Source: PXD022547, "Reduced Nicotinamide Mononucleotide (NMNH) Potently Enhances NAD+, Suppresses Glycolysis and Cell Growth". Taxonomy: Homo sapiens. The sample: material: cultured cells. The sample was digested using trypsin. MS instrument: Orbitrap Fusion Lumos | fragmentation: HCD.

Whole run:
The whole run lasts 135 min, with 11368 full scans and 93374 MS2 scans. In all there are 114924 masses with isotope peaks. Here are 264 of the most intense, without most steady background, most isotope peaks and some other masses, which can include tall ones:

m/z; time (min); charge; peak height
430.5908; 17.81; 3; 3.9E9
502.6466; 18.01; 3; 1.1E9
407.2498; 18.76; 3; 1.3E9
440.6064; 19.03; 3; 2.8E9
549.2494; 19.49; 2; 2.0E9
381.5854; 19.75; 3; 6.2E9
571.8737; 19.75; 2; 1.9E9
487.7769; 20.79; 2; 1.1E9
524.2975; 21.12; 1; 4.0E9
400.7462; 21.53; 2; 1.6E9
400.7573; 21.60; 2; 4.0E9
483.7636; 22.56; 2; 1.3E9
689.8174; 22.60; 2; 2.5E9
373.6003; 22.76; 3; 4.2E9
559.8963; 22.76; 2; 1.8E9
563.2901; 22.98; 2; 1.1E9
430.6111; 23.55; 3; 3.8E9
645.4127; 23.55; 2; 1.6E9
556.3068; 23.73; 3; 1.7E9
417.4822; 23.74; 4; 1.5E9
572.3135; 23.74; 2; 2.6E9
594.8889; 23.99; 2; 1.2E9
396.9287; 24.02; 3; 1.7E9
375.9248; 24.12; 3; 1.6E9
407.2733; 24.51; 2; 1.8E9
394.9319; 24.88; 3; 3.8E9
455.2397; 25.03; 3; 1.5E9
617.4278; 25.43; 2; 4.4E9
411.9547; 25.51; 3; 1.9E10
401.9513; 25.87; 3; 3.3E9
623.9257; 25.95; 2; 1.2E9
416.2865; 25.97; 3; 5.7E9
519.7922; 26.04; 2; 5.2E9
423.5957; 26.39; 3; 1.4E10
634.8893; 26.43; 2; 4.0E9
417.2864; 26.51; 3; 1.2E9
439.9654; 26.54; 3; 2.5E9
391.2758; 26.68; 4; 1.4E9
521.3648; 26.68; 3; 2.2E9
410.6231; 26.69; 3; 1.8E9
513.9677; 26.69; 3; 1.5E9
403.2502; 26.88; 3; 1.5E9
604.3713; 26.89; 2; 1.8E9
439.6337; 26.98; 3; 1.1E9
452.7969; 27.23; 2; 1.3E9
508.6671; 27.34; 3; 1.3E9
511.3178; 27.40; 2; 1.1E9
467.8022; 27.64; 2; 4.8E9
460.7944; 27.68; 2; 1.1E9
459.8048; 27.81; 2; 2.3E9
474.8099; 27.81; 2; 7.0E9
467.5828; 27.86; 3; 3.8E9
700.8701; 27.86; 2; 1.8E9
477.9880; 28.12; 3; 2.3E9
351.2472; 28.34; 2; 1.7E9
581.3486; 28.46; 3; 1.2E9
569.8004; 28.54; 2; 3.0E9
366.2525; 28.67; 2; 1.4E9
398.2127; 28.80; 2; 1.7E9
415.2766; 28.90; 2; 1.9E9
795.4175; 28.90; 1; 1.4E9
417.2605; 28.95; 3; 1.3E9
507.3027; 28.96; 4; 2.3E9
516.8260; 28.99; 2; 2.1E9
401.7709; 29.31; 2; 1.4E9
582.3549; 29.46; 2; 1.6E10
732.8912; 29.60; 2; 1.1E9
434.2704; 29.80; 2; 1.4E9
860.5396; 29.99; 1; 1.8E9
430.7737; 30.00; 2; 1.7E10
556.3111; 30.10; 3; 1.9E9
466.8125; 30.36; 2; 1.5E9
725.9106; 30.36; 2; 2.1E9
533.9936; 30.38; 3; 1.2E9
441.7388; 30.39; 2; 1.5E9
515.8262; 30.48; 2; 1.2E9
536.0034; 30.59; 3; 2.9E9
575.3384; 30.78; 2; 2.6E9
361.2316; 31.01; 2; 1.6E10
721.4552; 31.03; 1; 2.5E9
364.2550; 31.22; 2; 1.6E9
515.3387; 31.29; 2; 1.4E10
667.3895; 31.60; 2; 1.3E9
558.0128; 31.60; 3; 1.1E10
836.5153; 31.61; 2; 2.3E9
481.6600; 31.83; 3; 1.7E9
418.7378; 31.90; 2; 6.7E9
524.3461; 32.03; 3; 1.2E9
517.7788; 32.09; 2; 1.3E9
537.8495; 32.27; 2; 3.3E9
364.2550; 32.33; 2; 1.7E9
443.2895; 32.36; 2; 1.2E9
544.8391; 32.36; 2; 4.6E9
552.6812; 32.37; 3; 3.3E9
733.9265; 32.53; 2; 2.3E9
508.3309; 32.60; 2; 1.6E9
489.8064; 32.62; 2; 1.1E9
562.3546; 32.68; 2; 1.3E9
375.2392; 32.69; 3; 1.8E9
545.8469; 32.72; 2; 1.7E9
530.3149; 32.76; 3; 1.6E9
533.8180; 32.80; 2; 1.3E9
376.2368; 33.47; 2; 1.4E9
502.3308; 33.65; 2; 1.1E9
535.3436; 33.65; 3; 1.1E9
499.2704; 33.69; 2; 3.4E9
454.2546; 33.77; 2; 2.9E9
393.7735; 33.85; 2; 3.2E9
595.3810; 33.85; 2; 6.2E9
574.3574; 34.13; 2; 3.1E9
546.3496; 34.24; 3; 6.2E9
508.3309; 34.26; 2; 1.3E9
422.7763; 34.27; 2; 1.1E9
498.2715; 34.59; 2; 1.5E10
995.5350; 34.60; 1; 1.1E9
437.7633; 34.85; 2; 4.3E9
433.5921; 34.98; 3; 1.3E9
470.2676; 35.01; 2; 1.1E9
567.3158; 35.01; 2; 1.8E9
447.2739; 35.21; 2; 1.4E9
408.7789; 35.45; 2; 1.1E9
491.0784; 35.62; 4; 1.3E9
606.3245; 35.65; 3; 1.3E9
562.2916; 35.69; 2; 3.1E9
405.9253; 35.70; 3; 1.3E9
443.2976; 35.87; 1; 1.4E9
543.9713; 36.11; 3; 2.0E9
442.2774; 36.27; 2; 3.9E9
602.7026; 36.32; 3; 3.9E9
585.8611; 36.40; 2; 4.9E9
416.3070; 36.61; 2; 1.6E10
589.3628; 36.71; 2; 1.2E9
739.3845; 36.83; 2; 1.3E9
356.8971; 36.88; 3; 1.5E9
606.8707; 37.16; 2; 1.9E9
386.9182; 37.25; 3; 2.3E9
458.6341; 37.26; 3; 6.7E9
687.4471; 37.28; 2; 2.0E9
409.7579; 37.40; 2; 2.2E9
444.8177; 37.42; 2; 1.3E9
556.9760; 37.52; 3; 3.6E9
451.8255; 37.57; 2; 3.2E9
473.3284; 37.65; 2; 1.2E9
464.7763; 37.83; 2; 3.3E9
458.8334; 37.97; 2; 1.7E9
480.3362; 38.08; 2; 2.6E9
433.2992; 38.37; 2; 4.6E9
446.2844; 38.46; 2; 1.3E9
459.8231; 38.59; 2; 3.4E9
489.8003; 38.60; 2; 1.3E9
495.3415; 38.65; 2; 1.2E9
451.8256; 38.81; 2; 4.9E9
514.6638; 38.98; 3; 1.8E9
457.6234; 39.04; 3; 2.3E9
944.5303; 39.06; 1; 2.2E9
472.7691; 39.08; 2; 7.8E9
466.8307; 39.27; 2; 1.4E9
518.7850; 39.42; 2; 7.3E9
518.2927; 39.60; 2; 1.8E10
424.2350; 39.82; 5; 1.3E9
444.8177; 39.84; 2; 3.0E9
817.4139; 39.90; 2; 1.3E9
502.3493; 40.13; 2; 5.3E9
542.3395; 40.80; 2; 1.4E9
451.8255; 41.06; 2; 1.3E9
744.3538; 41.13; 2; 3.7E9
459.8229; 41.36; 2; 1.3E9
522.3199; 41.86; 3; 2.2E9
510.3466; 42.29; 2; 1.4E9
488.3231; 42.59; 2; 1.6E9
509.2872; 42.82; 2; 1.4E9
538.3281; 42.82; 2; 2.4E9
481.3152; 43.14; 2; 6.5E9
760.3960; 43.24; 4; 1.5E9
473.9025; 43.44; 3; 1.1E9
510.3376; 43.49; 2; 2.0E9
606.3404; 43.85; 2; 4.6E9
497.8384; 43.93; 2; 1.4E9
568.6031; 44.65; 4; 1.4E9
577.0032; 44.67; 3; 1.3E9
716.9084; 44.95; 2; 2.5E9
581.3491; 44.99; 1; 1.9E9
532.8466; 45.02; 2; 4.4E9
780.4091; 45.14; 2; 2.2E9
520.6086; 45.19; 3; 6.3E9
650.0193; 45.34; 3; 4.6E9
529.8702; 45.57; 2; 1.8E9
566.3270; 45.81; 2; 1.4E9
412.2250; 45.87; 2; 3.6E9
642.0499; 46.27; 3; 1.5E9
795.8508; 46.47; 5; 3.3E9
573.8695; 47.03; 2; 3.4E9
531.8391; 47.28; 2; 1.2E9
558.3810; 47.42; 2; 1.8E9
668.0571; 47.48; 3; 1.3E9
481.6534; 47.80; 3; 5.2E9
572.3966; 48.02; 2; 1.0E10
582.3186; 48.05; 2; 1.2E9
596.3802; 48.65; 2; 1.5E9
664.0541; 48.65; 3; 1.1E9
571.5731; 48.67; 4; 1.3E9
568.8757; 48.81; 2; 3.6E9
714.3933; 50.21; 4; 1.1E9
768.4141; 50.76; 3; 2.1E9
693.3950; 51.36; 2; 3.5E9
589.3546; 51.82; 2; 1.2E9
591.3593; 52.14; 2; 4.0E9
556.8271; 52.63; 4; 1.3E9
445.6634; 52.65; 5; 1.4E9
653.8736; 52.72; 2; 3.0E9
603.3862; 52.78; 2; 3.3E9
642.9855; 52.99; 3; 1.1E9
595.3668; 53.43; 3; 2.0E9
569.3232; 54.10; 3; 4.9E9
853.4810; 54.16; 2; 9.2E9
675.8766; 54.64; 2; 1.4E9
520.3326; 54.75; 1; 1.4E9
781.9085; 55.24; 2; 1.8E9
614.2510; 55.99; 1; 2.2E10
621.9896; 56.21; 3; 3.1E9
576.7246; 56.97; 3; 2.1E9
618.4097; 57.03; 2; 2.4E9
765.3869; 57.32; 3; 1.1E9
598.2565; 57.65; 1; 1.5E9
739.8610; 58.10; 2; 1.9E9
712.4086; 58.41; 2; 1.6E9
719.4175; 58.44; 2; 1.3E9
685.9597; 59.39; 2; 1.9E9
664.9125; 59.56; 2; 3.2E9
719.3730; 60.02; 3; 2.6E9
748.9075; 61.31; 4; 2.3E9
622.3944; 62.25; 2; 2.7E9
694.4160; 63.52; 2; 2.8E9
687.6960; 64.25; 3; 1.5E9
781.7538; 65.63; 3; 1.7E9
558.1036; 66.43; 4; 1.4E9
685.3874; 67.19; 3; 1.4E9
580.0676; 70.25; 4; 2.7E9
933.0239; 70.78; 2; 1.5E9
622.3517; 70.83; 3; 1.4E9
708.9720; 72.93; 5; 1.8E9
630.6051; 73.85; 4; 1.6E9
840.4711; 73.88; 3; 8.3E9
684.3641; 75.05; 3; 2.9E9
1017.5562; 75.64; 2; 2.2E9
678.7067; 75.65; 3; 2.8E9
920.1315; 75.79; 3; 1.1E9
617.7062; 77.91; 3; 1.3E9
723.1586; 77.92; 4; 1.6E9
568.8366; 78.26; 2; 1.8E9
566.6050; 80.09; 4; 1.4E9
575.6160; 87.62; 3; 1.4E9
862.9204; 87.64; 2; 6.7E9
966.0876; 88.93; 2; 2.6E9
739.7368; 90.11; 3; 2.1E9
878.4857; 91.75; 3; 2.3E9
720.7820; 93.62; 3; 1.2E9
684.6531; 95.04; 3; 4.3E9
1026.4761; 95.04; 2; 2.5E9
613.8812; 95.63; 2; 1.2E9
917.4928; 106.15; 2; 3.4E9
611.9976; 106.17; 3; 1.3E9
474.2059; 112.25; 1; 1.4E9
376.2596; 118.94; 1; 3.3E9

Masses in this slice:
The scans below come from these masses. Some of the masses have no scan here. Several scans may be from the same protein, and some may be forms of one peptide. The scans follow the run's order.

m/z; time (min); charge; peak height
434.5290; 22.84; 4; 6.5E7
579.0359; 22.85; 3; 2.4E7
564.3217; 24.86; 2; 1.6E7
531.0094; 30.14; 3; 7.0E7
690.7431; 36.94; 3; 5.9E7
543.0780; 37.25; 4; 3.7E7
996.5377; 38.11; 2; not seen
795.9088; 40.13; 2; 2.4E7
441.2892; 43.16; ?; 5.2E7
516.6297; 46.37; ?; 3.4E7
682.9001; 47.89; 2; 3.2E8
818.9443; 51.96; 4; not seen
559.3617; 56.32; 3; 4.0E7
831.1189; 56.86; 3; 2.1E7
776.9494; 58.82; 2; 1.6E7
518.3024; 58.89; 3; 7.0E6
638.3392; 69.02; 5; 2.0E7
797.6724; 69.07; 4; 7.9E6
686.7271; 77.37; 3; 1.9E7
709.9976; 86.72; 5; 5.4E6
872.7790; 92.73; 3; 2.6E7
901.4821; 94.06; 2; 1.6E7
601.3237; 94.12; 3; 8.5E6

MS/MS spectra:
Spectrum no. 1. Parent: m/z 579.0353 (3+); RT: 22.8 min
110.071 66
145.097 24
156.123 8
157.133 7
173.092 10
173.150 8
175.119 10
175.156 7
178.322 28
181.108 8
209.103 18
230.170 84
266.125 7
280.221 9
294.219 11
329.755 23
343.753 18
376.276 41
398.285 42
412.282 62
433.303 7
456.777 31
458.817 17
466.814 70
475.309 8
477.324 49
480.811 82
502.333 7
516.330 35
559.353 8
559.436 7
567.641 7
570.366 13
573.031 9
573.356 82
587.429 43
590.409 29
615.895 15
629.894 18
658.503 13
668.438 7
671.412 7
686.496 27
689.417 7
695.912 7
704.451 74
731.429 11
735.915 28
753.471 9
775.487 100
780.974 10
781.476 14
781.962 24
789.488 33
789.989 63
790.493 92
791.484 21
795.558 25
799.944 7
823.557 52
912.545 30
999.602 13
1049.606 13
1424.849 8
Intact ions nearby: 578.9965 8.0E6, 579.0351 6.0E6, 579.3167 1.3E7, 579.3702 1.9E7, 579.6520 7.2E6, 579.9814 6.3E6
Rank 1: [TMT6plex]-K[TMT6plex]VHHANLTK[TMT6plex] (0.99)
From: CXADR-like membrane protein (CLMP, Q9H6B4)
Fragment matches: 110.07 (imm(H)) | 181.11 (int. HA-CO) | 209.10 (int. HA) | 230.17 (cleaved tag) | 294.22 (b1(2+)) | 343.75 (b2(2+)) | 376.28 (y1) | 412.28 (b3(2+)) | 456.78 (y6(2+)) | 477.32 (y2) | 480.81 (b4(2+)) | 516.33 (b5(2+)) | 559.44 (a1) | 573.03 (precursor-H2O(3+)) | 573.36 (b6(2+)) | 587.43 (b1) | 590.41 (y3) | 629.89 (b7(2+)) | 658.50 (a2) | 671.41 (b8-H2O(2+)) | 686.50 (b2) | 704.45 (y4) | 775.49 (y5) | 795.56 (a3) | 823.56 (b3) | 912.55 (y6) | 1049.61 (y7)

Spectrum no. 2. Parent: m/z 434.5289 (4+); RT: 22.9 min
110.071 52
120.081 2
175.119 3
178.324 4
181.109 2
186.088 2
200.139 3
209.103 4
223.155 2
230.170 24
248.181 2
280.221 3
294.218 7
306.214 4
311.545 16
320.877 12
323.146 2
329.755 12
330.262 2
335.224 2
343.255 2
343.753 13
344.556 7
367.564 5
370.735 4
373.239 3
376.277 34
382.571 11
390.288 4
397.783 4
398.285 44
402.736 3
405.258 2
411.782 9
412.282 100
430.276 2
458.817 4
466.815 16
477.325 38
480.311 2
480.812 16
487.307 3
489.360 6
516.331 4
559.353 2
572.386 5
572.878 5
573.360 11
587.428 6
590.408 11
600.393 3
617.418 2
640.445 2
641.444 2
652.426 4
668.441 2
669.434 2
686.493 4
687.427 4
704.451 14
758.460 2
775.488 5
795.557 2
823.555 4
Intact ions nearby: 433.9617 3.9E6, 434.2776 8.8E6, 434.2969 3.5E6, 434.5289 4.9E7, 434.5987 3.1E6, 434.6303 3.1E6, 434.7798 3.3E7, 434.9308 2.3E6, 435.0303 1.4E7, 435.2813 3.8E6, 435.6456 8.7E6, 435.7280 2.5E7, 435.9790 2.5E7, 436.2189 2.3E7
Same neutral mass as scan 1, at another charge and at about the same time. Recurring here: scan 1's b3(2+), b4(2+), b5(2+), y1, y2, y3, y4 and y5.
Rank 1: [TMT6plex]-K[TMT6plex]VHHANLTK[TMT6plex] (0.99)
From: CXADR-like membrane protein (CLMP, Q9H6B4)
Fragment matches: 110.07 (imm(H)) | 181.11 (int. HA-CO) | 186.09 (int. AN) | 209.10 (int. HA) | 230.17 (cleaved tag) | 294.22 (b1(2+)) | 320.88 (b4(3+)) | 323.15 (int. HAN) | 343.75 (b2(2+)) | 344.56 (b5(3+)) | 376.28 (y1) | 382.57 (b6(3+)) | 412.28 (b3(2+)) | 430.28 (precursor-NH3(4+)) | 477.33 (y2) | 480.81 (b4(2+)) | 516.33 (b5(2+)) | 587.43 (b1) | 590.41 (y3) | 686.49 (b2) | 687.43 (y4-NH3) | 704.45 (y4) | 758.46 (y5-NH3) | 775.49 (y5) | 795.56 (a3) | 823.56 (b3)

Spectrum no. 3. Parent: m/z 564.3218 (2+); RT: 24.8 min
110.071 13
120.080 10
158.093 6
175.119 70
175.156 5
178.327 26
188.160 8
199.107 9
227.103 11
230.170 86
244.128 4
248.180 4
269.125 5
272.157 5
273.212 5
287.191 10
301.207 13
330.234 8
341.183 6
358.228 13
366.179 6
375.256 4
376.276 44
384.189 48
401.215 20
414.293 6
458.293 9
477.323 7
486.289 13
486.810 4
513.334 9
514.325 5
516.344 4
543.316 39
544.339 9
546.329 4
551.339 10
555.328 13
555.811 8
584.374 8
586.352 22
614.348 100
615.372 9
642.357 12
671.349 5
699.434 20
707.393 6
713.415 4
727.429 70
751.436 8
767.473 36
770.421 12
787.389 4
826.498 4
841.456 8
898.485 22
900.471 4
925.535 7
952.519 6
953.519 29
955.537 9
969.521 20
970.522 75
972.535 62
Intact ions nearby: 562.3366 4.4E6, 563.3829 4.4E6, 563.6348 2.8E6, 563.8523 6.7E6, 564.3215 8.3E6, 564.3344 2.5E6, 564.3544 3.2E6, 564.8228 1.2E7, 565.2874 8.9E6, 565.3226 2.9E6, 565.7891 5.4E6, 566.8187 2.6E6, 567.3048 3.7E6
Rank 1: [TMT6plex]-GAQGALPER (0.99)
From: Death-inducer obliterator 1 (DIDO1, Q9BTC0)
Fragment matches: 158.09 (y1-NH3) | 175.12 (y1) | 199.11 (int. PE-CO) | 227.10 (int. PE) | 230.17 (cleaved tag) | 287.19 (b1) | 330.23 (a2) | 358.23 (b2) | 384.19 (y3-NH3) | 401.22 (y3) | 458.29 (a3) | 486.29 (b3) | 543.32 (b4) | 555.81 (precursor-NH3(2+)) | 586.35 (a5) | 614.35 (b5) | 642.36 (y6) | 699.43 (a6) | 727.43 (b6) | 770.42 (y7) | 841.46 (y8) | 925.54 (a8) | 953.52 (b8)

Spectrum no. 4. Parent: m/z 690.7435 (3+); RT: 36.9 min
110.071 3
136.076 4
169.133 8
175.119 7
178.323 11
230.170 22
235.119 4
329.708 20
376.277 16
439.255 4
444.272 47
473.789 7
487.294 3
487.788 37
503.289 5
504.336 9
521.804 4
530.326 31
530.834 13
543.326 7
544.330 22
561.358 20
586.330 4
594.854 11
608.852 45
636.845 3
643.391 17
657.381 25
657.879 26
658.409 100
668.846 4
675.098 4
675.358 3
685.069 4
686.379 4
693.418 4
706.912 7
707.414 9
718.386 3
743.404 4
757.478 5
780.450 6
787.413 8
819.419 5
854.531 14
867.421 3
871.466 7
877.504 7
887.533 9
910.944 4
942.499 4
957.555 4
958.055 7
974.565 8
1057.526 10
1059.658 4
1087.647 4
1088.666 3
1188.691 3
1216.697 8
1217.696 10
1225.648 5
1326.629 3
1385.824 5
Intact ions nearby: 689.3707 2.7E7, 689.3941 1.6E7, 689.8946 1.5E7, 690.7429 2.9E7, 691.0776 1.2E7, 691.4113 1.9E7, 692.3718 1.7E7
Rank 1: [TMT6plex]-K[TMT6plex]GQDSIEPVPGQK[TMT6plex] (0.99)
From: Translation initiation factor eIF2B subunit gamma (EIF2B3, Q9NR50)
Fragment matches: 230.17 (cleaved tag) | 329.71 (y4(2+)) | 376.28 (y1) | 439.26 (int. IEPV) | 444.27 (b4(2+)) | 487.79 (b5(2+)) | 504.34 (y2) | 544.33 (b6(2+)) | 561.36 (y3) | 608.85 (b7(2+)) | 657.38 (b8(2+)) | 657.88 (b8(2+) 13C) | 658.41 (y4) | 685.07 (precursor-NH3(3+)) | 706.91 (b9(2+)) | 707.41 (b9(2+) 13C) | 757.48 (y5) | 854.53 (y6) | 887.53 (b4) | 974.57 (b5) | 1059.66 (a6) | 1087.65 (b6) | 1216.70 (b7) | 1217.70 (b7 13C)

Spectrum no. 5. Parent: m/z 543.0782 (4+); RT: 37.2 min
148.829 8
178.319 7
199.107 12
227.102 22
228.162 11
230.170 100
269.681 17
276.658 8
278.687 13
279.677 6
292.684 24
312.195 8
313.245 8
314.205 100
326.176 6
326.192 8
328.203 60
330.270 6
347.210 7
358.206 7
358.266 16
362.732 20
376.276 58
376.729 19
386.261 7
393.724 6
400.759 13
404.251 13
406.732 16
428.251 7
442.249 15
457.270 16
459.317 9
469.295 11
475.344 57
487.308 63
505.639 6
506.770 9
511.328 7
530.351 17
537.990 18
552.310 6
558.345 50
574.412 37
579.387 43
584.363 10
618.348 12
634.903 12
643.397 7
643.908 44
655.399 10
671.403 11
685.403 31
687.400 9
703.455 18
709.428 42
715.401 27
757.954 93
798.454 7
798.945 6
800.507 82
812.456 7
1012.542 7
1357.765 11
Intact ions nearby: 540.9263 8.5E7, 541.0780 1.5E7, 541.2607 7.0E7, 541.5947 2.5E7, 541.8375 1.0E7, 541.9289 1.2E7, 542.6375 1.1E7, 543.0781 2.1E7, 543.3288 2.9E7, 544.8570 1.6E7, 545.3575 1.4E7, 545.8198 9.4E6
Rank 1: K[TMT6plex]EAPPMEK[TMT6plex]PEVVK[TMT6plex] (0.95)
From: Small ribosomal subunit protein uS19 (RPS15, P62841)
Fragment matches: 199.11 (int. PE-CO) | 227.10 (int. PE) | 230.17 (cleaved tag) | 279.68 (b3(2+)) | 328.20 (b4(2+)) | 330.27 (a1) | 358.27 (y1-H2O) | 376.28 (y1) | 376.73 (b5(2+)) | 400.76 (y5(2+)) | 442.25 (b6(2+)) | 457.27 (b8(3+)) | 459.32 (a2) | 469.30 (b2-H2O) | 475.34 (y2) | 487.31 (b2) | 505.64 (y9(3+)) | 506.77 (b7(2+)) | 530.35 (a3) | 537.99 (y10(3+)) | 558.35 (b3) | 574.41 (y3) | 579.39 (y6(2+)) | 584.36 (int. EK[TMT6plex]P) | 618.35 (int. MEK[TMT6plex]) | 634.90 (y7-H2O(2+)) | 643.91 (y7(2+)) | 655.40 (b4) | 685.40 (b8(2+)) | 703.46 (y4) | 709.43 (y8(2+)) | 715.40 (int. PMEK[TMT6plex]) | 757.95 (y9(2+)) | 798.45 (b10(2+)) | 800.51 (y5) | 812.46 (int. PPMEK[TMT6plex]) | 1012.54 (b7)

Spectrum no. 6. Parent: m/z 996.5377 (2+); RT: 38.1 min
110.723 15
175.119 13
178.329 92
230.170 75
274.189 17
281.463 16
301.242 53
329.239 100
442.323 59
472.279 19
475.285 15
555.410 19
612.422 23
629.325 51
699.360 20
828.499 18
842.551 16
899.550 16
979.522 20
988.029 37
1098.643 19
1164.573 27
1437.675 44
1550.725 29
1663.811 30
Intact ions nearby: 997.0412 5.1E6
Rank 1: [TMT6plex]-VILGSEAAQQHPEEVR (0.99)
From: Dipeptidyl peptidase 3 (DPP3, Q9NY33)
Fragment matches: 175.12 (y1) | 230.17 (cleaved tag) | 274.19 (y2) | 301.24 (a1) | 329.24 (b1) | 442.32 (b2) | 555.41 (b3) | 612.42 (b4) | 629.33 (y5) | 828.50 (b6) | 899.55 (b7) | 988.03 (precursor-NH3(2+)) | 1098.64 (b9) | 1164.57 (y10) | 1437.68 (y13) | 1663.81 (y15)

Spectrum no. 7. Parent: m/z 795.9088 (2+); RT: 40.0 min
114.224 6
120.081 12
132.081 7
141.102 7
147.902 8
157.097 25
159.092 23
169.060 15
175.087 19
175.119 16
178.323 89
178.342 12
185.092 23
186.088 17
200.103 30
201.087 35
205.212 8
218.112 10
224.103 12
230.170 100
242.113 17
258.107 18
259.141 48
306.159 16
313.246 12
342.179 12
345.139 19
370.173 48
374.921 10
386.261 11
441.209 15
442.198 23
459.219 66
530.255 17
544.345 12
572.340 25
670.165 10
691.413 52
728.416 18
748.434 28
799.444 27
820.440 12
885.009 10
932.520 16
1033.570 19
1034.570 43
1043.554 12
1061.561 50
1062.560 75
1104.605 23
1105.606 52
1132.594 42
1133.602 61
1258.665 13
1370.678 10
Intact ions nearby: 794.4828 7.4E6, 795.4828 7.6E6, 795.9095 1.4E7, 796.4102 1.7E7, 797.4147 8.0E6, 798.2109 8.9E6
Rank 1: FWK[TMT6plex]GPSEAPSGQA (0.99)
From: Dipeptidyl peptidase 3 (DPP3, Q9NY33)
Fragment matches: 120.08 (imm(F)) | 159.09 (imm(W)) | 200.10 (y2-H2O) | 201.09 (y2-NH3) | 218.11 (y2) | 224.10 (int. GPS-H2O) | 230.17 (cleaved tag) | 242.11 (int. GPS) | 258.11 (y3-NH3) | 306.16 (a2) | 345.14 (y4-NH3) | 370.17 (int. PSGQ) | 441.21 (y5-H2O) | 442.20 (y5-NH3) | 459.22 (y5) | 530.26 (y6) | 691.41 (b3) | 748.43 (b4) | 932.52 (b6) | 1033.57 (a7) | 1043.55 (b7-H2O) | 1061.56 (b7) | 1104.61 (a8) | 1132.59 (b8)

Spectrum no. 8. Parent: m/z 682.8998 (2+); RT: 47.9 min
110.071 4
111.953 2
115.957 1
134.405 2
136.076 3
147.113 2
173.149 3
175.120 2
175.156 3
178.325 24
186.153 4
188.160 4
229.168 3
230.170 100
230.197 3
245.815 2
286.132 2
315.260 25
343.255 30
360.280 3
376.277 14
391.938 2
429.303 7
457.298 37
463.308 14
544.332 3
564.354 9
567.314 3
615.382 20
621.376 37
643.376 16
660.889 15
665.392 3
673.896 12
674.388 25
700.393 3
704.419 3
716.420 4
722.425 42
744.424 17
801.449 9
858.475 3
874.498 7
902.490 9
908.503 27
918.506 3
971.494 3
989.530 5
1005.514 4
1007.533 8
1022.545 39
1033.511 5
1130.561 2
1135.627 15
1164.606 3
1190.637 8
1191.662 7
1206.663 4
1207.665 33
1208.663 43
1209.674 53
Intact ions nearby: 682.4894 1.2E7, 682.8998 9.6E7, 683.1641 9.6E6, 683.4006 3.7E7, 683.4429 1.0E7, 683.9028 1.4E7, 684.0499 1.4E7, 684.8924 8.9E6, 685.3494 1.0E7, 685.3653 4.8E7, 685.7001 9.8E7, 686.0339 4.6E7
Rank 1: [TMT6plex]-LNWTGTSK[TMT6plex] (0.99)
From: Activator of 90 kDa heat shock protein ATPase homolog 1 (AHSA1, O95433)
Fragment matches: 230.17 (cleaved tag) | 315.26 (a1) | 343.26 (b1) | 376.28 (y1) | 429.30 (a2) | 457.30 (b2) | 463.31 (y2) | 564.35 (y3) | 615.38 (a3) | 621.38 (y4) | 643.38 (b3) | 673.90 (precursor-H2O(2+)) | 674.39 (precursor-NH3(2+)) | 704.42 (y5-H2O) | 722.43 (y5) | 744.42 (b4) | 801.45 (b5) | 874.50 (a6) | 902.49 (b6) | 908.50 (y6) | 989.53 (b7) | 1005.51 (y7-NH3) | 1022.55 (y7)

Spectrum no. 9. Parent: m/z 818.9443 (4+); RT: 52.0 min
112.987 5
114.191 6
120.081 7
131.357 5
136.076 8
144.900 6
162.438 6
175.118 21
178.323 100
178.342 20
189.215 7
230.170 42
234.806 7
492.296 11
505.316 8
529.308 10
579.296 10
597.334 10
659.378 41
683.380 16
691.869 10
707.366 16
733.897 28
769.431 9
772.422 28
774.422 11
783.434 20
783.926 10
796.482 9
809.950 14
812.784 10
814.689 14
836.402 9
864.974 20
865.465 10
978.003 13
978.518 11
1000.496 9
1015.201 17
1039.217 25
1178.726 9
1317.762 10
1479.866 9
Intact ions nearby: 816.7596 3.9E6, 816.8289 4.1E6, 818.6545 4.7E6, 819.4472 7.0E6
Rank 1: [TMT6plex]-DAYQEK[TMT6plex]TATVYPEPQNK[TMT6plex]EAFVR as its M+1 isotope (0.99)
From: NADP-dependent malic enzyme (ME1, P48163)
Fragment matches: 120.08 (imm(F)) | 136.08 (imm(Y)) | 175.12 (y1) | 230.17 (cleaved tag) | 492.30 (y4) | 579.30 (b3) | 597.33 (b6(2+)) | 659.38 (y9(2+)) | 683.38 (b8(2+)) | 707.37 (b4) | 733.90 (b9(2+)) | 772.42 (y11(2+)) | 774.42 (b10-H2O(2+)) | 783.43 (b10(2+)) | 812.78 (y17(3+)) | 836.40 (b5) | 864.97 (b11(2+)) | 978.00 (b13(2+)) | 1317.76 (y9)

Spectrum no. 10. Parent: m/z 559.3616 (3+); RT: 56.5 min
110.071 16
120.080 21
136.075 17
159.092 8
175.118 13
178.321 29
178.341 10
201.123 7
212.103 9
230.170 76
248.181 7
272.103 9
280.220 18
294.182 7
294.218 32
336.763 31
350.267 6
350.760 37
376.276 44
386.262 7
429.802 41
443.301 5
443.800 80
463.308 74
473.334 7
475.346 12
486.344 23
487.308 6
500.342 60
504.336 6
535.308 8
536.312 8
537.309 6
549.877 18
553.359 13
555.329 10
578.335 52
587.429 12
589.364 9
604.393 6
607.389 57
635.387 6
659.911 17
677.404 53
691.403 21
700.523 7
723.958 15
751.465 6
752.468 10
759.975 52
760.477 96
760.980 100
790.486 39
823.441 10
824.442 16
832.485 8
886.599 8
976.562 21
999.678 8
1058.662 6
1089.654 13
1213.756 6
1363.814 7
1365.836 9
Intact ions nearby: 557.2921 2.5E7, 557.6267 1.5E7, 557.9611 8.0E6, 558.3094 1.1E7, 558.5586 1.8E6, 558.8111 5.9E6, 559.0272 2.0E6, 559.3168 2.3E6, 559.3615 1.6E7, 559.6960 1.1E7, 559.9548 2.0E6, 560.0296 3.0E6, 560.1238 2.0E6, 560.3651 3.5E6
Rank 1: [TMT6plex]-K[TMT6plex]IWLVDSK[TMT6plex] (0.99)
From: NADP-dependent malic enzyme (ME1, P48163)
Fragment matches: 159.09 (imm(W)) | 230.17 (cleaved tag) | 294.22 (b1(2+)) | 350.76 (b2(2+)) | 376.28 (y1) | 443.80 (b3(2+)) | 463.31 (y2) | 500.34 (b4(2+)) | 549.88 (b5(2+)) | 553.36 (precursor-H2O(3+)) | 578.34 (y3) | 587.43 (b1) | 607.39 (b6(2+)) | 677.40 (y4) | 790.49 (y5) | 886.60 (b3) | 976.56 (y6) | 999.68 (b4) | 1089.65 (y7)

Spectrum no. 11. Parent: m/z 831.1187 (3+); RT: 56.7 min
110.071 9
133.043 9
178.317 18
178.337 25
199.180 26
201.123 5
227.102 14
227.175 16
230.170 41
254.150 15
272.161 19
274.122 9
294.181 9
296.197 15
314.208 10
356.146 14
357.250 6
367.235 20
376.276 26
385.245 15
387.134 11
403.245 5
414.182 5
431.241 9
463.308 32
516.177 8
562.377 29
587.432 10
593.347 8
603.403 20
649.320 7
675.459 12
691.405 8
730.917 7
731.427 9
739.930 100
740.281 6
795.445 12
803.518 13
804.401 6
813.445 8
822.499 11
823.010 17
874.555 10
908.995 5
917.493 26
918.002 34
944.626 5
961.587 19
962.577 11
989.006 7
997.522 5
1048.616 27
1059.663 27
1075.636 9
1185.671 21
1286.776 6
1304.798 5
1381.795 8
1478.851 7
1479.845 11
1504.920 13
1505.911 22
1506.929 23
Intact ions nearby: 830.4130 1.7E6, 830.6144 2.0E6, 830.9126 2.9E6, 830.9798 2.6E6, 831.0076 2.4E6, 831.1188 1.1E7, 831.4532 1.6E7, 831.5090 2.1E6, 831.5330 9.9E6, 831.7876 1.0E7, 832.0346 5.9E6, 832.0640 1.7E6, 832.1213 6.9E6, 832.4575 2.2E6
Rank 1: LLSALC[Carbamidomethyl]PEEPPVHSSAQIVSK[TMT6plex] (0.99)
From: Translation initiation factor eIF2B subunit gamma (EIF2B3, Q9NR50)
Fragment matches: 110.07 (imm(H)) | 133.04 (imm(C(cam))) | 199.18 (a2) | 201.12 (int. LS) | 227.10 (int. PE) | 227.18 (b2) | 230.17 (cleaved tag) | 254.15 (int. LSA-H2O) | 272.16 (int. LSA) | 274.12 (int. LC[Carbamidomethyl]) | 294.18 (int. PPV) | 296.20 (b3-H2O) | 314.21 (b3) | 356.15 (int. PEE) | 357.25 (a4) | 367.24 (b4-H2O) | 376.28 (y1) | 385.25 (b4) | 387.13 (int. C[Carbamidomethyl]PE) | 431.24 (int. PPVH) | 463.31 (y2) | 516.18 (int. C[Carbamidomethyl]PEE) | 562.38 (y3) | 593.35 (y9(2+)) | 649.32 (int. PEEPPV) | 675.46 (y4) | 691.41 (y11(2+)) | 730.92 (y12-H2O(2+)) | 731.43 (y12-NH3(2+)) | 739.93 (y12(2+)) | 795.45 (y13-H2O(2+)) | 803.52 (y5) | 874.56 (y6) | 909.00 (y15-NH3(2+)) | 917.49 (y15(2+)) | 918.00 (y15(2+) 13C) | 961.59 (y7) | 989.01 (y16-NH3(2+)) | 997.52 (y16(2+)) | 1048.62 (y8) | 1185.67 (y9) | 1381.80 (y11) | 1478.85 (y12) | 1479.85 (y12 13C)

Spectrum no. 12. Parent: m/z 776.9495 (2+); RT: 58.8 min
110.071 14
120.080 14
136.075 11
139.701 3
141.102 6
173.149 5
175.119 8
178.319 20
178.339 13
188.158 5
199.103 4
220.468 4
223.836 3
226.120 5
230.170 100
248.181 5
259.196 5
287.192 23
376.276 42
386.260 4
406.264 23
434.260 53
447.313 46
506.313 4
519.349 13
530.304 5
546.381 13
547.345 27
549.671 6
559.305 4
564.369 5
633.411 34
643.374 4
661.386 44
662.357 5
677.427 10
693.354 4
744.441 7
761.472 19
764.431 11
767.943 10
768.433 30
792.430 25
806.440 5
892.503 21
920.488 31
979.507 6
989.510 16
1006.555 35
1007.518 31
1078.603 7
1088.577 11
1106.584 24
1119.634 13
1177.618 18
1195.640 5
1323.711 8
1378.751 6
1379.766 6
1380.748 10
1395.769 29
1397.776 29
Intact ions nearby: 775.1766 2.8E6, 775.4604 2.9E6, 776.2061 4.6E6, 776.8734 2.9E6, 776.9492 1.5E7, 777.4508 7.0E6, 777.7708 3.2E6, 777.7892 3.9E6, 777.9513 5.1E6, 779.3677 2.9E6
Rank 1: [TMT6plex]-GFINMQSVAK[TMT6plex] (0.99)
From: Death-inducer obliterator 1 (DIDO1, Q9BTC0)
Fragment matches: 120.08 (imm(F)) | 230.17 (cleaved tag) | 259.20 (a1) | 287.19 (b1) | 376.28 (y1) | 406.26 (a2) | 434.26 (b2) | 447.31 (y2) | 519.35 (a3) | 546.38 (y3) | 547.35 (b3) | 633.41 (y4) | 643.37 (b4-H2O) | 661.39 (b4) | 744.44 (y5-NH3) | 761.47 (y5) | 764.43 (a5) | 767.94 (precursor-H2O(2+)) | 768.43 (precursor-NH3(2+)) | 792.43 (b5) | 892.50 (y6) | 920.49 (b6) | 989.51 (b7-H2O) | 1006.56 (y7) | 1007.52 (b7) | 1088.58 (b8-H2O) | 1106.58 (b8) | 1119.63 (y8) | 1177.62 (b9)

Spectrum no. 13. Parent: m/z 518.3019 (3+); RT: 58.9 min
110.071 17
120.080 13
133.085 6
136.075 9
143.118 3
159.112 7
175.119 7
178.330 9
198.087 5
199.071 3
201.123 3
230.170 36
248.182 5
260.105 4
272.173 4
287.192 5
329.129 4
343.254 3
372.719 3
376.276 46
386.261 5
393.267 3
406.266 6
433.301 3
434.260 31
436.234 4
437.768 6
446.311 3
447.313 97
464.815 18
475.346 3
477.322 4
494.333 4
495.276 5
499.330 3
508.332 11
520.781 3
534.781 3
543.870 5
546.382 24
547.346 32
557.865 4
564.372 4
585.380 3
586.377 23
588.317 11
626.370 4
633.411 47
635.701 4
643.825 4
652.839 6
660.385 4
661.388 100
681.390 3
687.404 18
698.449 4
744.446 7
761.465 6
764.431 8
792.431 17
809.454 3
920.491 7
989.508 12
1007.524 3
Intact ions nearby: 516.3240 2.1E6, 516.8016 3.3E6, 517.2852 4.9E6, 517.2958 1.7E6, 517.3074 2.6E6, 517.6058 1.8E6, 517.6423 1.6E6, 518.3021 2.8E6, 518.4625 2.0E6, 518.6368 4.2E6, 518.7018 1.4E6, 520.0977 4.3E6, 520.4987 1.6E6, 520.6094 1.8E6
Same neutral mass as scan 12, in a different charge state and at about the same time. Recurring here: scan 12's b5, b6, b7, y1, y2, y3, y4 and y5.
Rank 1: [TMT6plex]-GFINMQSVAK[TMT6plex] (0.99)
From: Death-inducer obliterator 1 (DIDO1, Q9BTC0)
Fragment matches: 120.08 (imm(F)) | 230.17 (cleaved tag) | 260.11 (int. MQ) | 287.19 (b1) | 376.28 (y1) | 406.27 (a2) | 434.26 (b2) | 447.31 (y2) | 546.38 (y3) | 547.35 (b3) | 633.41 (y4) | 661.39 (b4) | 744.45 (y5-NH3) | 761.47 (y5) | 764.43 (a5) | 792.43 (b5) | 920.49 (b6) | 989.51 (b7-H2O) | 1007.52 (b7)

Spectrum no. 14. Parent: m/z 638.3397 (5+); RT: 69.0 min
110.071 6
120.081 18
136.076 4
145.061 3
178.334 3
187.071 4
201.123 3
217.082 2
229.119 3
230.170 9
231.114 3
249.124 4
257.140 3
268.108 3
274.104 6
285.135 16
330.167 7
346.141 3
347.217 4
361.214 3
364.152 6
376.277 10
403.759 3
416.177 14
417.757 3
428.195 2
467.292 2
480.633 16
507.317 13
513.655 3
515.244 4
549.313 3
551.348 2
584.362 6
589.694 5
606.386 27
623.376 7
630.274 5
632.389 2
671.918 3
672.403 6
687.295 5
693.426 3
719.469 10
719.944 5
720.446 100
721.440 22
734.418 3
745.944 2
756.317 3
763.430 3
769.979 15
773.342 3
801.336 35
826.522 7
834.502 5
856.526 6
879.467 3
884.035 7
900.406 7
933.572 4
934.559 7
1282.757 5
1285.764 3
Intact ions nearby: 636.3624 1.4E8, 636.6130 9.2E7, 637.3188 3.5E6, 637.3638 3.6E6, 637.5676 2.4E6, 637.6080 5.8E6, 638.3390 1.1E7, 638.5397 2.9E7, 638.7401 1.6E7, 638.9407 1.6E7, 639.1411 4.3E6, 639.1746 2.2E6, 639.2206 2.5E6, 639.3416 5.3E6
Rank 1: FHMVDGNVSGEFTDLVPEK[TMT6plex]HIVMK[TMT6plex] (0.99)
From: Activator of 90 kDa heat shock protein ATPase homolog 1 (AHSA1, O95433)
Fragment matches: 110.07 (imm(H)) | 120.08 (imm(F)) | 145.06 (int. SG) | 187.07 (int. GE) | 201.12 (int. DL-CO) | 217.08 (int. TD) | 229.12 (int. DL) | 230.17 (cleaved tag) | 249.12 (b4-H2O(2+)) | 257.14 (a2) | 274.10 (int. SGE) | 285.14 (b2) | 330.17 (int. TDL) | 346.14 (int. MVD) | 364.15 (int. FTD) | 376.28 (y1) | 416.18 (b3) | 480.63 (y8(3+)) | 507.32 (y2) | 513.66 (y9(3+)) | 515.24 (b4) | 551.35 (y10(3+)) | 584.36 (int. PEK[TMT6plex]) | 589.69 (y11(3+)) | 606.39 (y3) | 623.38 (y12(3+)) | 630.27 (b5) | 671.92 (y7(2+)) | 672.40 (y13(3+)) | 687.30 (b6) | 719.47 (y4) | 720.45 (y8(2+)) | 734.42 (y15(3+)) | 763.43 (y16(3+)) | 769.98 (y9(2+)) | 773.34 (a7) | 801.34 (b7) | 826.52 (y10(2+)) | 834.50 (int. PEK[TMT6plex]HI) | 856.53 (y5) | 884.04 (y11(2+)) | 900.41 (b8) | 933.57 (int. PEK[TMT6plex]HIV) | 934.56 (y12(2+))

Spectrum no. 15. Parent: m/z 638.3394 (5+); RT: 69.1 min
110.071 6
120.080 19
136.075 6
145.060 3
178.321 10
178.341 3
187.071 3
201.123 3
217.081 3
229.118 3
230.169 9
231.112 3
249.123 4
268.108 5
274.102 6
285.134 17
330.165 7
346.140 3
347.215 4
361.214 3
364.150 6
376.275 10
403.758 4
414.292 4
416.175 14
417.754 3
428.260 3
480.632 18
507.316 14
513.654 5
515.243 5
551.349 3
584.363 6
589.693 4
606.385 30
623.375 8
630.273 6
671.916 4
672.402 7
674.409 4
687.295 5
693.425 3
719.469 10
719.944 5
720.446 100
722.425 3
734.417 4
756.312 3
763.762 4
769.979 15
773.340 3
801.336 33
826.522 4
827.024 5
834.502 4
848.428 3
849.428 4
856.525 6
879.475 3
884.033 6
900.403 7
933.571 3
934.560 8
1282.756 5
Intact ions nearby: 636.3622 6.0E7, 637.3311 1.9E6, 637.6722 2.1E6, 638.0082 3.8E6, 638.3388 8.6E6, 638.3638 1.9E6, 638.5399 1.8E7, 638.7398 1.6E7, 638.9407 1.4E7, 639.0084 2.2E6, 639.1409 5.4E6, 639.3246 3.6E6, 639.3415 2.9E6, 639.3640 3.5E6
The same precursor as scan 14 and at about the same time. Shared peaks include that scan's y10(2+), y10(3+), y11(2+), y11(3+), y12(2+), y12(3+), y13(3+) and y15(3+).
Rank 1: FHMVDGNVSGEFTDLVPEK[TMT6plex]HIVMK[TMT6plex] (0.99)
From: Activator of 90 kDa heat shock protein ATPase homolog 1 (AHSA1, O95433)
Fragment matches: 110.07 (imm(H)) | 120.08 (imm(F)) | 145.06 (int. SG) | 187.07 (int. GE) | 201.12 (int. DL-CO) | 217.08 (int. TD) | 229.12 (int. DL) | 230.17 (cleaved tag) | 249.12 (b4-H2O(2+)) | 274.10 (int. SGE) | 285.13 (b2) | 330.17 (int. TDL) | 346.14 (int. MVD) | 364.15 (int. FTD) | 376.28 (y1) | 416.18 (b3) | 480.63 (y8(3+)) | 507.32 (y2) | 513.65 (y9(3+)) | 515.24 (b4) | 551.35 (y10(3+)) | 584.36 (int. PEK[TMT6plex]) | 589.69 (y11(3+)) | 606.39 (y3) | 623.38 (y12(3+)) | 630.27 (b5) | 671.92 (y7(2+)) | 672.40 (y13(3+)) | 687.30 (b6) | 719.47 (y4) | 720.45 (y8(2+)) | 734.42 (y15(3+)) | 769.98 (y9(2+)) | 773.34 (a7) | 801.34 (b7) | 826.52 (y10(2+)) | 827.02 (y10(2+) 13C) | 834.50 (int. PEK[TMT6plex]HI) | 856.53 (y5) | 884.03 (y11(2+)) | 900.40 (b8) | 933.57 (int. PEK[TMT6plex]HIV) | 934.56 (y12(2+))

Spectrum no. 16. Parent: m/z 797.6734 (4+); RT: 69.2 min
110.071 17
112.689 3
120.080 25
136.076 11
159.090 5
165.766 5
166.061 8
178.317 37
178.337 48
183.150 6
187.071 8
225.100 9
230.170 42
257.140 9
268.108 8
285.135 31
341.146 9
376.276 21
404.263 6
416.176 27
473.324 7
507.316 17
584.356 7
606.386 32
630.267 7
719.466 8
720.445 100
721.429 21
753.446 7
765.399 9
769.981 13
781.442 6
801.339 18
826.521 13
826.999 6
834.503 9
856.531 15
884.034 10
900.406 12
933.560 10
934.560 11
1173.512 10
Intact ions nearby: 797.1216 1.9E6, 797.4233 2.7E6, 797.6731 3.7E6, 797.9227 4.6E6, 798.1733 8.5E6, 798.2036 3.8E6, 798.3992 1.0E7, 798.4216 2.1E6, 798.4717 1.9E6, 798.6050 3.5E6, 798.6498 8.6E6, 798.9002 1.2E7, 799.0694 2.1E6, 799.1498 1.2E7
Same neutral mass as scan 14, at another charge and at about the same time. Recurring here: scan 14's y3, y4, y5, y8(2+), y9(2+), y10(2+), y11(2+) and y12(2+).
Rank 1: FHMVDGNVSGEFTDLVPEK[TMT6plex]HIVMK[TMT6plex] (0.99)
From: Activator of 90 kDa heat shock protein ATPase homolog 1 (AHSA1, O95433)
Fragment matches: 110.07 (imm(H)) | 120.08 (imm(F)) | 187.07 (int. GE) | 230.17 (cleaved tag) | 257.14 (a2) | 285.14 (b2) | 376.28 (y1) | 416.18 (b3) | 507.32 (y2) | 606.39 (y3) | 630.27 (b5) | 719.47 (y4) | 720.45 (y8(2+)) | 769.98 (y9(2+)) | 801.34 (b7) | 826.52 (y10(2+)) | 834.50 (int. PEK[TMT6plex]HI) | 856.53 (y5) | 884.03 (y11(2+)) | 900.41 (b8) | 934.56 (y12(2+)) | 1173.51 (b11)

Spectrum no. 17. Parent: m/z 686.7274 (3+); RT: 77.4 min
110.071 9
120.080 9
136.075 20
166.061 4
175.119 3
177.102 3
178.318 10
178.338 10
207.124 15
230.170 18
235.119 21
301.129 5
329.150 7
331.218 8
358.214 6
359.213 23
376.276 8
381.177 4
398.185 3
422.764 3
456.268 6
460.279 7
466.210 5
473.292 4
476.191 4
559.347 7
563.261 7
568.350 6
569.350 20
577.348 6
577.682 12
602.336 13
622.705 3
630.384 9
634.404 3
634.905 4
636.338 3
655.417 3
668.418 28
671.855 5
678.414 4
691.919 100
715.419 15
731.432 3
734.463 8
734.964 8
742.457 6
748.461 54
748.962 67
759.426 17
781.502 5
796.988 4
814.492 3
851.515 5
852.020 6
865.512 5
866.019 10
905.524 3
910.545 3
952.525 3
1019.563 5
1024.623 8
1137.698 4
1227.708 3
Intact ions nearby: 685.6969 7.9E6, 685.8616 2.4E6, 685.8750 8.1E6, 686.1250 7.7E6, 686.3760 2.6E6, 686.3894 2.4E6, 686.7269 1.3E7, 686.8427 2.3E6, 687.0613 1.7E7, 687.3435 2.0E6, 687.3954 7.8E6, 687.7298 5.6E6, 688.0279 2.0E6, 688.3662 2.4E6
Rank 1: [TMT6plex]-EPLVIEK[TMT6plex]DLPHYF (0.99)
From: Phospholipid hydroperoxide glutathione peroxidase GPX4 (GPX4, P36969)
Fragment matches: 110.07 (imm(H)) | 120.08 (imm(F)) | 136.08 (imm(Y)) | 207.12 (int. PH-CO) | 230.17 (cleaved tag) | 235.12 (int. PH) | 301.13 (int. HY) | 329.15 (y2) | 331.22 (a1) | 359.21 (b1) | 398.19 (int. PHY) | 456.27 (b2) | 466.21 (y3) | 473.29 (int. K[TMT6plex]D) | 563.26 (y4) | 569.35 (b3) | 602.34 (int. EK[TMT6plex]D) | 634.40 (b7(2+)) | 634.91 (b7(2+) 13C) | 668.42 (b4) | 691.92 (b8(2+)) | 715.42 (int. IEK[TMT6plex]D) | 748.46 (b9(2+)) | 748.96 (b9(2+) 13C) | 781.50 (b5) | 796.99 (b10(2+)) | 865.51 (b11(2+)) | 866.02 (b11(2+) 13C) | 910.55 (b6)

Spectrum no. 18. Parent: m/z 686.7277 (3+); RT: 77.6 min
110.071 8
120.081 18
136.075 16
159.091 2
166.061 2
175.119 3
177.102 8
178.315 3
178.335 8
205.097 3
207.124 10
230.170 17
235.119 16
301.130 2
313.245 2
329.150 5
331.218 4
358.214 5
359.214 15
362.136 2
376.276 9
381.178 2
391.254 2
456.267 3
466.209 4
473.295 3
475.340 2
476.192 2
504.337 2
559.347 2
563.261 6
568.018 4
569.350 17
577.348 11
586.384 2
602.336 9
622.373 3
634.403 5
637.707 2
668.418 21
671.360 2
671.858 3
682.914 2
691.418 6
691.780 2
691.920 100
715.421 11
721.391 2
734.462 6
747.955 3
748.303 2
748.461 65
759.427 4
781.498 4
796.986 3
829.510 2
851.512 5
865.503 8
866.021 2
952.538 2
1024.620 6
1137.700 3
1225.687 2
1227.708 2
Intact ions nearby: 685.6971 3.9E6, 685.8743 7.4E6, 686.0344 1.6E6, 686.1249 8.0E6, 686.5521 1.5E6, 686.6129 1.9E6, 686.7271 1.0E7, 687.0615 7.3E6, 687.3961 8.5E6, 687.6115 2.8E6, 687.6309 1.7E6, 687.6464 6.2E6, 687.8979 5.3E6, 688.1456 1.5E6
Same precursor as scan 17 and at about the same time. Recurring here: that scan's b5, b7(2+), b8(2+), b9(2+), b10(2+), y2, y3 and y4.
Rank 1: [TMT6plex]-EPLVIEK[TMT6plex]DLPHYF (0.99)
From: Phospholipid hydroperoxide glutathione peroxidase GPX4 (GPX4, P36969)
Fragment matches: 110.07 (imm(H)) | 120.08 (imm(F)) | 136.08 (imm(Y)) | 207.12 (int. PH-CO) | 230.17 (cleaved tag) | 235.12 (int. PH) | 301.13 (int. HY) | 329.15 (y2) | 331.22 (a1) | 359.21 (b1) | 456.27 (b2) | 466.21 (y3) | 473.30 (int. K[TMT6plex]D) | 563.26 (y4) | 569.35 (b3) | 602.34 (int. EK[TMT6plex]D) | 634.40 (b7(2+)) | 668.42 (b4) | 682.91 (b8-H2O(2+)) | 691.92 (b8(2+)) | 715.42 (int. IEK[TMT6plex]D) | 748.46 (b9(2+)) | 781.50 (b5) | 796.99 (b10(2+))

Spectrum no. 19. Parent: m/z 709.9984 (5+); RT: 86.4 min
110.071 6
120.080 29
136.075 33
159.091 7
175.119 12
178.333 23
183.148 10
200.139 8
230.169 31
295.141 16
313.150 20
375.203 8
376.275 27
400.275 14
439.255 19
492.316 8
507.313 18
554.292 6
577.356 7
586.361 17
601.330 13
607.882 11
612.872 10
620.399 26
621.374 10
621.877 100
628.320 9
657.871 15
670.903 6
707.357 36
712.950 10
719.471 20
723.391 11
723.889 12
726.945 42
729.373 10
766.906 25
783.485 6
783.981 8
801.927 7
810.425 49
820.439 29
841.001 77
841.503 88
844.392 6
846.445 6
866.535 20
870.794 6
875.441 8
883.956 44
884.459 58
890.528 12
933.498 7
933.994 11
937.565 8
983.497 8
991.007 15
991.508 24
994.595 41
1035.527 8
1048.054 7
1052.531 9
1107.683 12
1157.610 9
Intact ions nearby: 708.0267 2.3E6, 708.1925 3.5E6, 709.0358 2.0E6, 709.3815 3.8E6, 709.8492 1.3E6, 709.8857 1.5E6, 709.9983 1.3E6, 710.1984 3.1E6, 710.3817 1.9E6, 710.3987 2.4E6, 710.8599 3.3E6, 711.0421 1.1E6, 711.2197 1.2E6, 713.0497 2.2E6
Rank 1: [TMT6plex]-AVPEK[TMT6plex]STAPLLDVFSSMLK[TMT6plex]DTTSQHR (0.99)
From: Death-inducer obliterator 1 (DIDO1, Q9BTC0)
Fragment matches: 110.07 (imm(H)) | 120.08 (imm(F)) | 175.12 (y1) | 230.17 (cleaved tag) | 400.28 (b2) | 439.26 (int. PLLD) | 492.32 (b5(2+)) | 577.36 (b7-H2O(2+)) | 586.36 (b7(2+)) | 601.33 (y8(2+)) | 612.87 (b8-H2O(2+)) | 621.88 (b8(2+)) | 628.32 (y5) | 657.87 (y9(2+)) | 723.39 (y10(2+)) | 723.89 (y10(2+) 13C) | 726.95 (b10(2+)) | 729.37 (y6) | 766.91 (y11(2+)) | 783.49 (b11(2+)) | 783.98 (b11(2+) 13C) | 810.43 (y12(2+)) | 841.00 (b12(2+)) | 841.50 (b12(2+) 13C) | 844.39 (y7) | 875.44 (y13-NH3(2+)) | 883.96 (y13(2+)) | 884.46 (y13(2+) 13C) | 890.53 (b13(2+)) | 933.50 (y14(2+)) | 933.99 (y14(2+) 13C) | 991.01 (y15(2+)) | 991.51 (y15(2+) 13C)

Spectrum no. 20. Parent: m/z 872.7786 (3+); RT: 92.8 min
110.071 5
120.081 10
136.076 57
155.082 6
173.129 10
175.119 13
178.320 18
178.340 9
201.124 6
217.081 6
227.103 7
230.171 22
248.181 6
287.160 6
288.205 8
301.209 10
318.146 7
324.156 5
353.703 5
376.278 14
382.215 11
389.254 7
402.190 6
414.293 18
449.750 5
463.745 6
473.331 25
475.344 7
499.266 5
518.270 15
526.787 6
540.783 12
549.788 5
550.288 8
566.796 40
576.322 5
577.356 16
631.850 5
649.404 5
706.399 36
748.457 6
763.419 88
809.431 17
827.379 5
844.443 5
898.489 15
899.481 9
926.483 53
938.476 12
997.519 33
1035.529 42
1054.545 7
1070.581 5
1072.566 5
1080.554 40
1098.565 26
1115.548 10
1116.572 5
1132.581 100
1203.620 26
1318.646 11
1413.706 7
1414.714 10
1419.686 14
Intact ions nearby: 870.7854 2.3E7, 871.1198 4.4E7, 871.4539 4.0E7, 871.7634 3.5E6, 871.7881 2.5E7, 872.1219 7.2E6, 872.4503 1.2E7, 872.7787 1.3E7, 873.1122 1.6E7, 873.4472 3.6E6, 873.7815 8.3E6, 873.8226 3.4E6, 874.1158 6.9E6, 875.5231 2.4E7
Rank 1: [TMT6plex]-ALYEGYATVTDAPPEC[Carbamidomethyl]FLTLR (0.99)
From: Dipeptidyl peptidase 3 (DPP3, Q9NY33)
Fragment matches: 120.08 (imm(F)) | 136.08 (imm(Y)) | 173.13 (int. TV-CO) | 175.12 (y1) | 201.12 (int. TV) | 217.08 (int. TD) | 227.10 (int. PE) | 230.17 (cleaved tag) | 288.21 (y2) | 301.21 (b1) | 324.16 (int. PPE) | 389.25 (y3) | 414.29 (b2) | 518.27 (y8(2+)) | 566.80 (y9(2+)) | 577.36 (b3) | 649.40 (y5) | 706.40 (b4) | 763.42 (b5) | 809.43 (y6) | 898.49 (a6) | 926.48 (b6) | 938.48 (y7) | 997.52 (b7) | 1035.53 (y8) | 1080.55 (b8-H2O) | 1098.57 (b8) | 1115.55 (y9-NH3) | 1132.58 (y9) | 1203.62 (y10) | 1318.65 (y11) | 1413.71 (b11) | 1414.71 (b11 13C) | 1419.69 (y12)

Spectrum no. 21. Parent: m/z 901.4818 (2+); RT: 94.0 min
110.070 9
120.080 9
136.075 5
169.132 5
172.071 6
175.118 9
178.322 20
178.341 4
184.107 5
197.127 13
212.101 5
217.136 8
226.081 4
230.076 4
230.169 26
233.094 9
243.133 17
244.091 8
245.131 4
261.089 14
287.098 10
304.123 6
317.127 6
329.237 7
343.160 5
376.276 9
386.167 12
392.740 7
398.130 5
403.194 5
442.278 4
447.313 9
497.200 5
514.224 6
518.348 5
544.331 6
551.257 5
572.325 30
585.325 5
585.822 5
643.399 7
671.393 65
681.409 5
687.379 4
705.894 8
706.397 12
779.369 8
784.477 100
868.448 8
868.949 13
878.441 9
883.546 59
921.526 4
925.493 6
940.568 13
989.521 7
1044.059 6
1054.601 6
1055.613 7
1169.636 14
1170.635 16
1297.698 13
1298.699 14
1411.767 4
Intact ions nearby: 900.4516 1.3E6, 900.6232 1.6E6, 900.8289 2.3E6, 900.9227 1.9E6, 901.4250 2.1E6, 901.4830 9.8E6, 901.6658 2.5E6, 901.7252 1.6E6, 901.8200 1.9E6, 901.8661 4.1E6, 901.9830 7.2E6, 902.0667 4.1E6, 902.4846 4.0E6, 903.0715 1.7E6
Rank 1: [TMT6plex]-VNEVIVGNDQLMEI (0.99)
From: Translation initiation factor eIF2B subunit gamma (EIF2B3, Q9NR50)
Fragment matches: 172.07 (int. GN) | 217.14 (int. LM-CO) | 226.08 (int. NE-H2O) | 230.08 (int. ND) | 230.17 (cleaved tag) | 233.09 (int. ME-CO) | 243.13 (y2-H2O) | 244.09 (int. NE) | 245.13 (int. LM) | 261.09 (int. ME) | 287.10 (int. GND) | 329.24 (b1) | 343.16 (int. NEV) | 386.17 (int. VGND) | 544.33 (a3) | 572.33 (b3) | 643.40 (a4) | 671.39 (b4) | 784.48 (b5) | 883.55 (b6) | 940.57 (b7) | 1054.60 (b8) | 1055.61 (b8 13C) | 1169.64 (b9) | 1170.64 (b9 13C) | 1297.70 (b10) | 1298.70 (b10 13C)

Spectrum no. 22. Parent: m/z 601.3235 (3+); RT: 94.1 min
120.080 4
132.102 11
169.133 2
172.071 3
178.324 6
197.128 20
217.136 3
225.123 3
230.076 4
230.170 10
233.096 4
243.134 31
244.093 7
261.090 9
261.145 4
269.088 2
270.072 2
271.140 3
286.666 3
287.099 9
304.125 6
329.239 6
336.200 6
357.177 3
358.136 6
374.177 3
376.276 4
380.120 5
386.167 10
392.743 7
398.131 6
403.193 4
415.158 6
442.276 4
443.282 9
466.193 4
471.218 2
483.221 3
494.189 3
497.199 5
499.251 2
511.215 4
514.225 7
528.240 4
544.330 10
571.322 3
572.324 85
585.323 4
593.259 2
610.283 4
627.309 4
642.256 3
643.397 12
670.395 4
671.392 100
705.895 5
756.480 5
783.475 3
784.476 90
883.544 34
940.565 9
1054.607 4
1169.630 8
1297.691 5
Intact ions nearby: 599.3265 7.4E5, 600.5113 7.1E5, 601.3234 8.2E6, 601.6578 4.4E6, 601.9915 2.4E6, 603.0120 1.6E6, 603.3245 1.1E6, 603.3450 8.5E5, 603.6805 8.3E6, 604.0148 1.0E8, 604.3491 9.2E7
The same neutral mass as scan 21, at another charge and at about the same time. Shared peaks include that scan's b3, b4, b5, b6, b7, b8, b9 and b10.
Rank 1: [TMT6plex]-VNEVIVGNDQLMEI (0.99)
From: Translation initiation factor eIF2B subunit gamma (EIF2B3, Q9NR50)
Fragment matches: 132.10 (y1) | 172.07 (int. GN) | 230.08 (int. ND) | 230.17 (cleaved tag) | 233.10 (int. ME-CO) | 243.13 (y2-H2O) | 244.09 (int. NE) | 261.09 (int. ME) | 261.15 (y2) | 271.14 (int. VGN) | 287.10 (int. GND) | 329.24 (b1) | 357.18 (int. DQL) | 358.14 (int. NDQ) | 374.18 (y3-H2O) | 386.17 (int. VGND) | 415.16 (int. GNDQ) | 443.28 (b2) | 471.22 (int. NDQL) | 544.33 (a3) | 572.32 (b3) | 643.40 (a4) | 671.39 (b4) | 756.48 (a5) | 784.48 (b5) | 883.54 (b6) | 940.57 (b7) | 1054.61 (b8) | 1169.63 (b9) | 1297.69 (b10)

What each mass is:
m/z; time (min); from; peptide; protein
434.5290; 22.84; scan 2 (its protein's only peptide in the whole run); [TMT6plex]-K[TMT6plex]VHHANLTK[TMT6plex]; CLMP (rests on one peptide)
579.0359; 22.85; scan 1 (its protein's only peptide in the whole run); [TMT6plex]-K[TMT6plex]VHHANLTK[TMT6plex]; CLMP (rests on one peptide)
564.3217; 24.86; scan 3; [TMT6plex]-GAQGALPER; DIDO1
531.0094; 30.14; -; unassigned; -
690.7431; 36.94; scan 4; [TMT6plex]-K[TMT6plex]GQDSIEPVPGQK[TMT6plex]; EIF2B3
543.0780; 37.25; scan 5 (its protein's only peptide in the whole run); K[TMT6plex]EAPPMEK[TMT6plex]PEVVK[TMT6plex]; RPS15 (rests on one peptide)
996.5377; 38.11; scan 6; [TMT6plex]-VILGSEAAQQHPEEVR; DPP3
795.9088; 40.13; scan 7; FWK[TMT6plex]GPSEAPSGQA; DPP3
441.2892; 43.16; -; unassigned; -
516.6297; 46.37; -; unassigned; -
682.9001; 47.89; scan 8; [TMT6plex]-LNWTGTSK[TMT6plex]; AHSA1
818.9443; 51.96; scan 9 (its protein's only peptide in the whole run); [TMT6plex]-DAYQEK[TMT6plex]TATVYPEPQNK[TMT6plex]EAFVR as its M+1 isotope; ME1 (rests on one peptide)
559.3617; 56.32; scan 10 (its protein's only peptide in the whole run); [TMT6plex]-K[TMT6plex]IWLVDSK[TMT6plex]; ME1 (rests on one peptide)
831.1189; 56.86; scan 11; LLSALC[Carbamidomethyl]PEEPPVHSSAQIVSK[TMT6plex]; EIF2B3
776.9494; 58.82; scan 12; [TMT6plex]-GFINMQSVAK[TMT6plex]; DIDO1
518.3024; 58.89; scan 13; [TMT6plex]-GFINMQSVAK[TMT6plex]; DIDO1
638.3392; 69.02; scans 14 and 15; FHMVDGNVSGEFTDLVPEK[TMT6plex]HIVMK[TMT6plex]; AHSA1
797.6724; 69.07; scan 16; FHMVDGNVSGEFTDLVPEK[TMT6plex]HIVMK[TMT6plex]; AHSA1
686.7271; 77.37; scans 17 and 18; [TMT6plex]-EPLVIEK[TMT6plex]DLPHYF; GPX4
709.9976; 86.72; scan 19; [TMT6plex]-AVPEK[TMT6plex]STAPLLDVFSSMLK[TMT6plex]DTTSQHR; DIDO1
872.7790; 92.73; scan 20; [TMT6plex]-ALYEGYATVTDAPPEC[Carbamidomethyl]FLTLR; DPP3
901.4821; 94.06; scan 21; [TMT6plex]-VNEVIVGNDQLMEI; EIF2B3
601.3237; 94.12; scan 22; [TMT6plex]-VNEVIVGNDQLMEI; EIF2B3

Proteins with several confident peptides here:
- Scans 3, 12, 13 and 19: 3 peptides of Death-inducer obliterator 1 (DIDO1, Q9BTC0). These scans cover residues 820-845, 1059-1068 and 1585-1593 of its 2240 residues.
- Scans 4, 11, 21 and 22: 3 peptides of Translation initiation factor eIF2B subunit gamma (EIF2B3, Q9NR50). These scans cover residues 134-146, 329-349 and 439-452 of its 452 residues.
- Scans 6, 7 and 20: 3 peptides of Dipeptidyl peptidase 3 (DPP3, Q9NY33). These scans cover residues 126-141, 639-659 and 725-737 of its 737 residues.
- Scans 8, 14, 15 and 16: 2 peptides of Activator of 90 kDa heat shock protein ATPase homolog 1 (AHSA1, O95433). These scans cover residues 87-94 and 250-273 of its 338 residues.
- Scans 9 and 10: 2 peptides of NADP-dependent malic enzyme (ME1, P48163). These scans cover residues 330-337 and 520-541 of its 572 residues.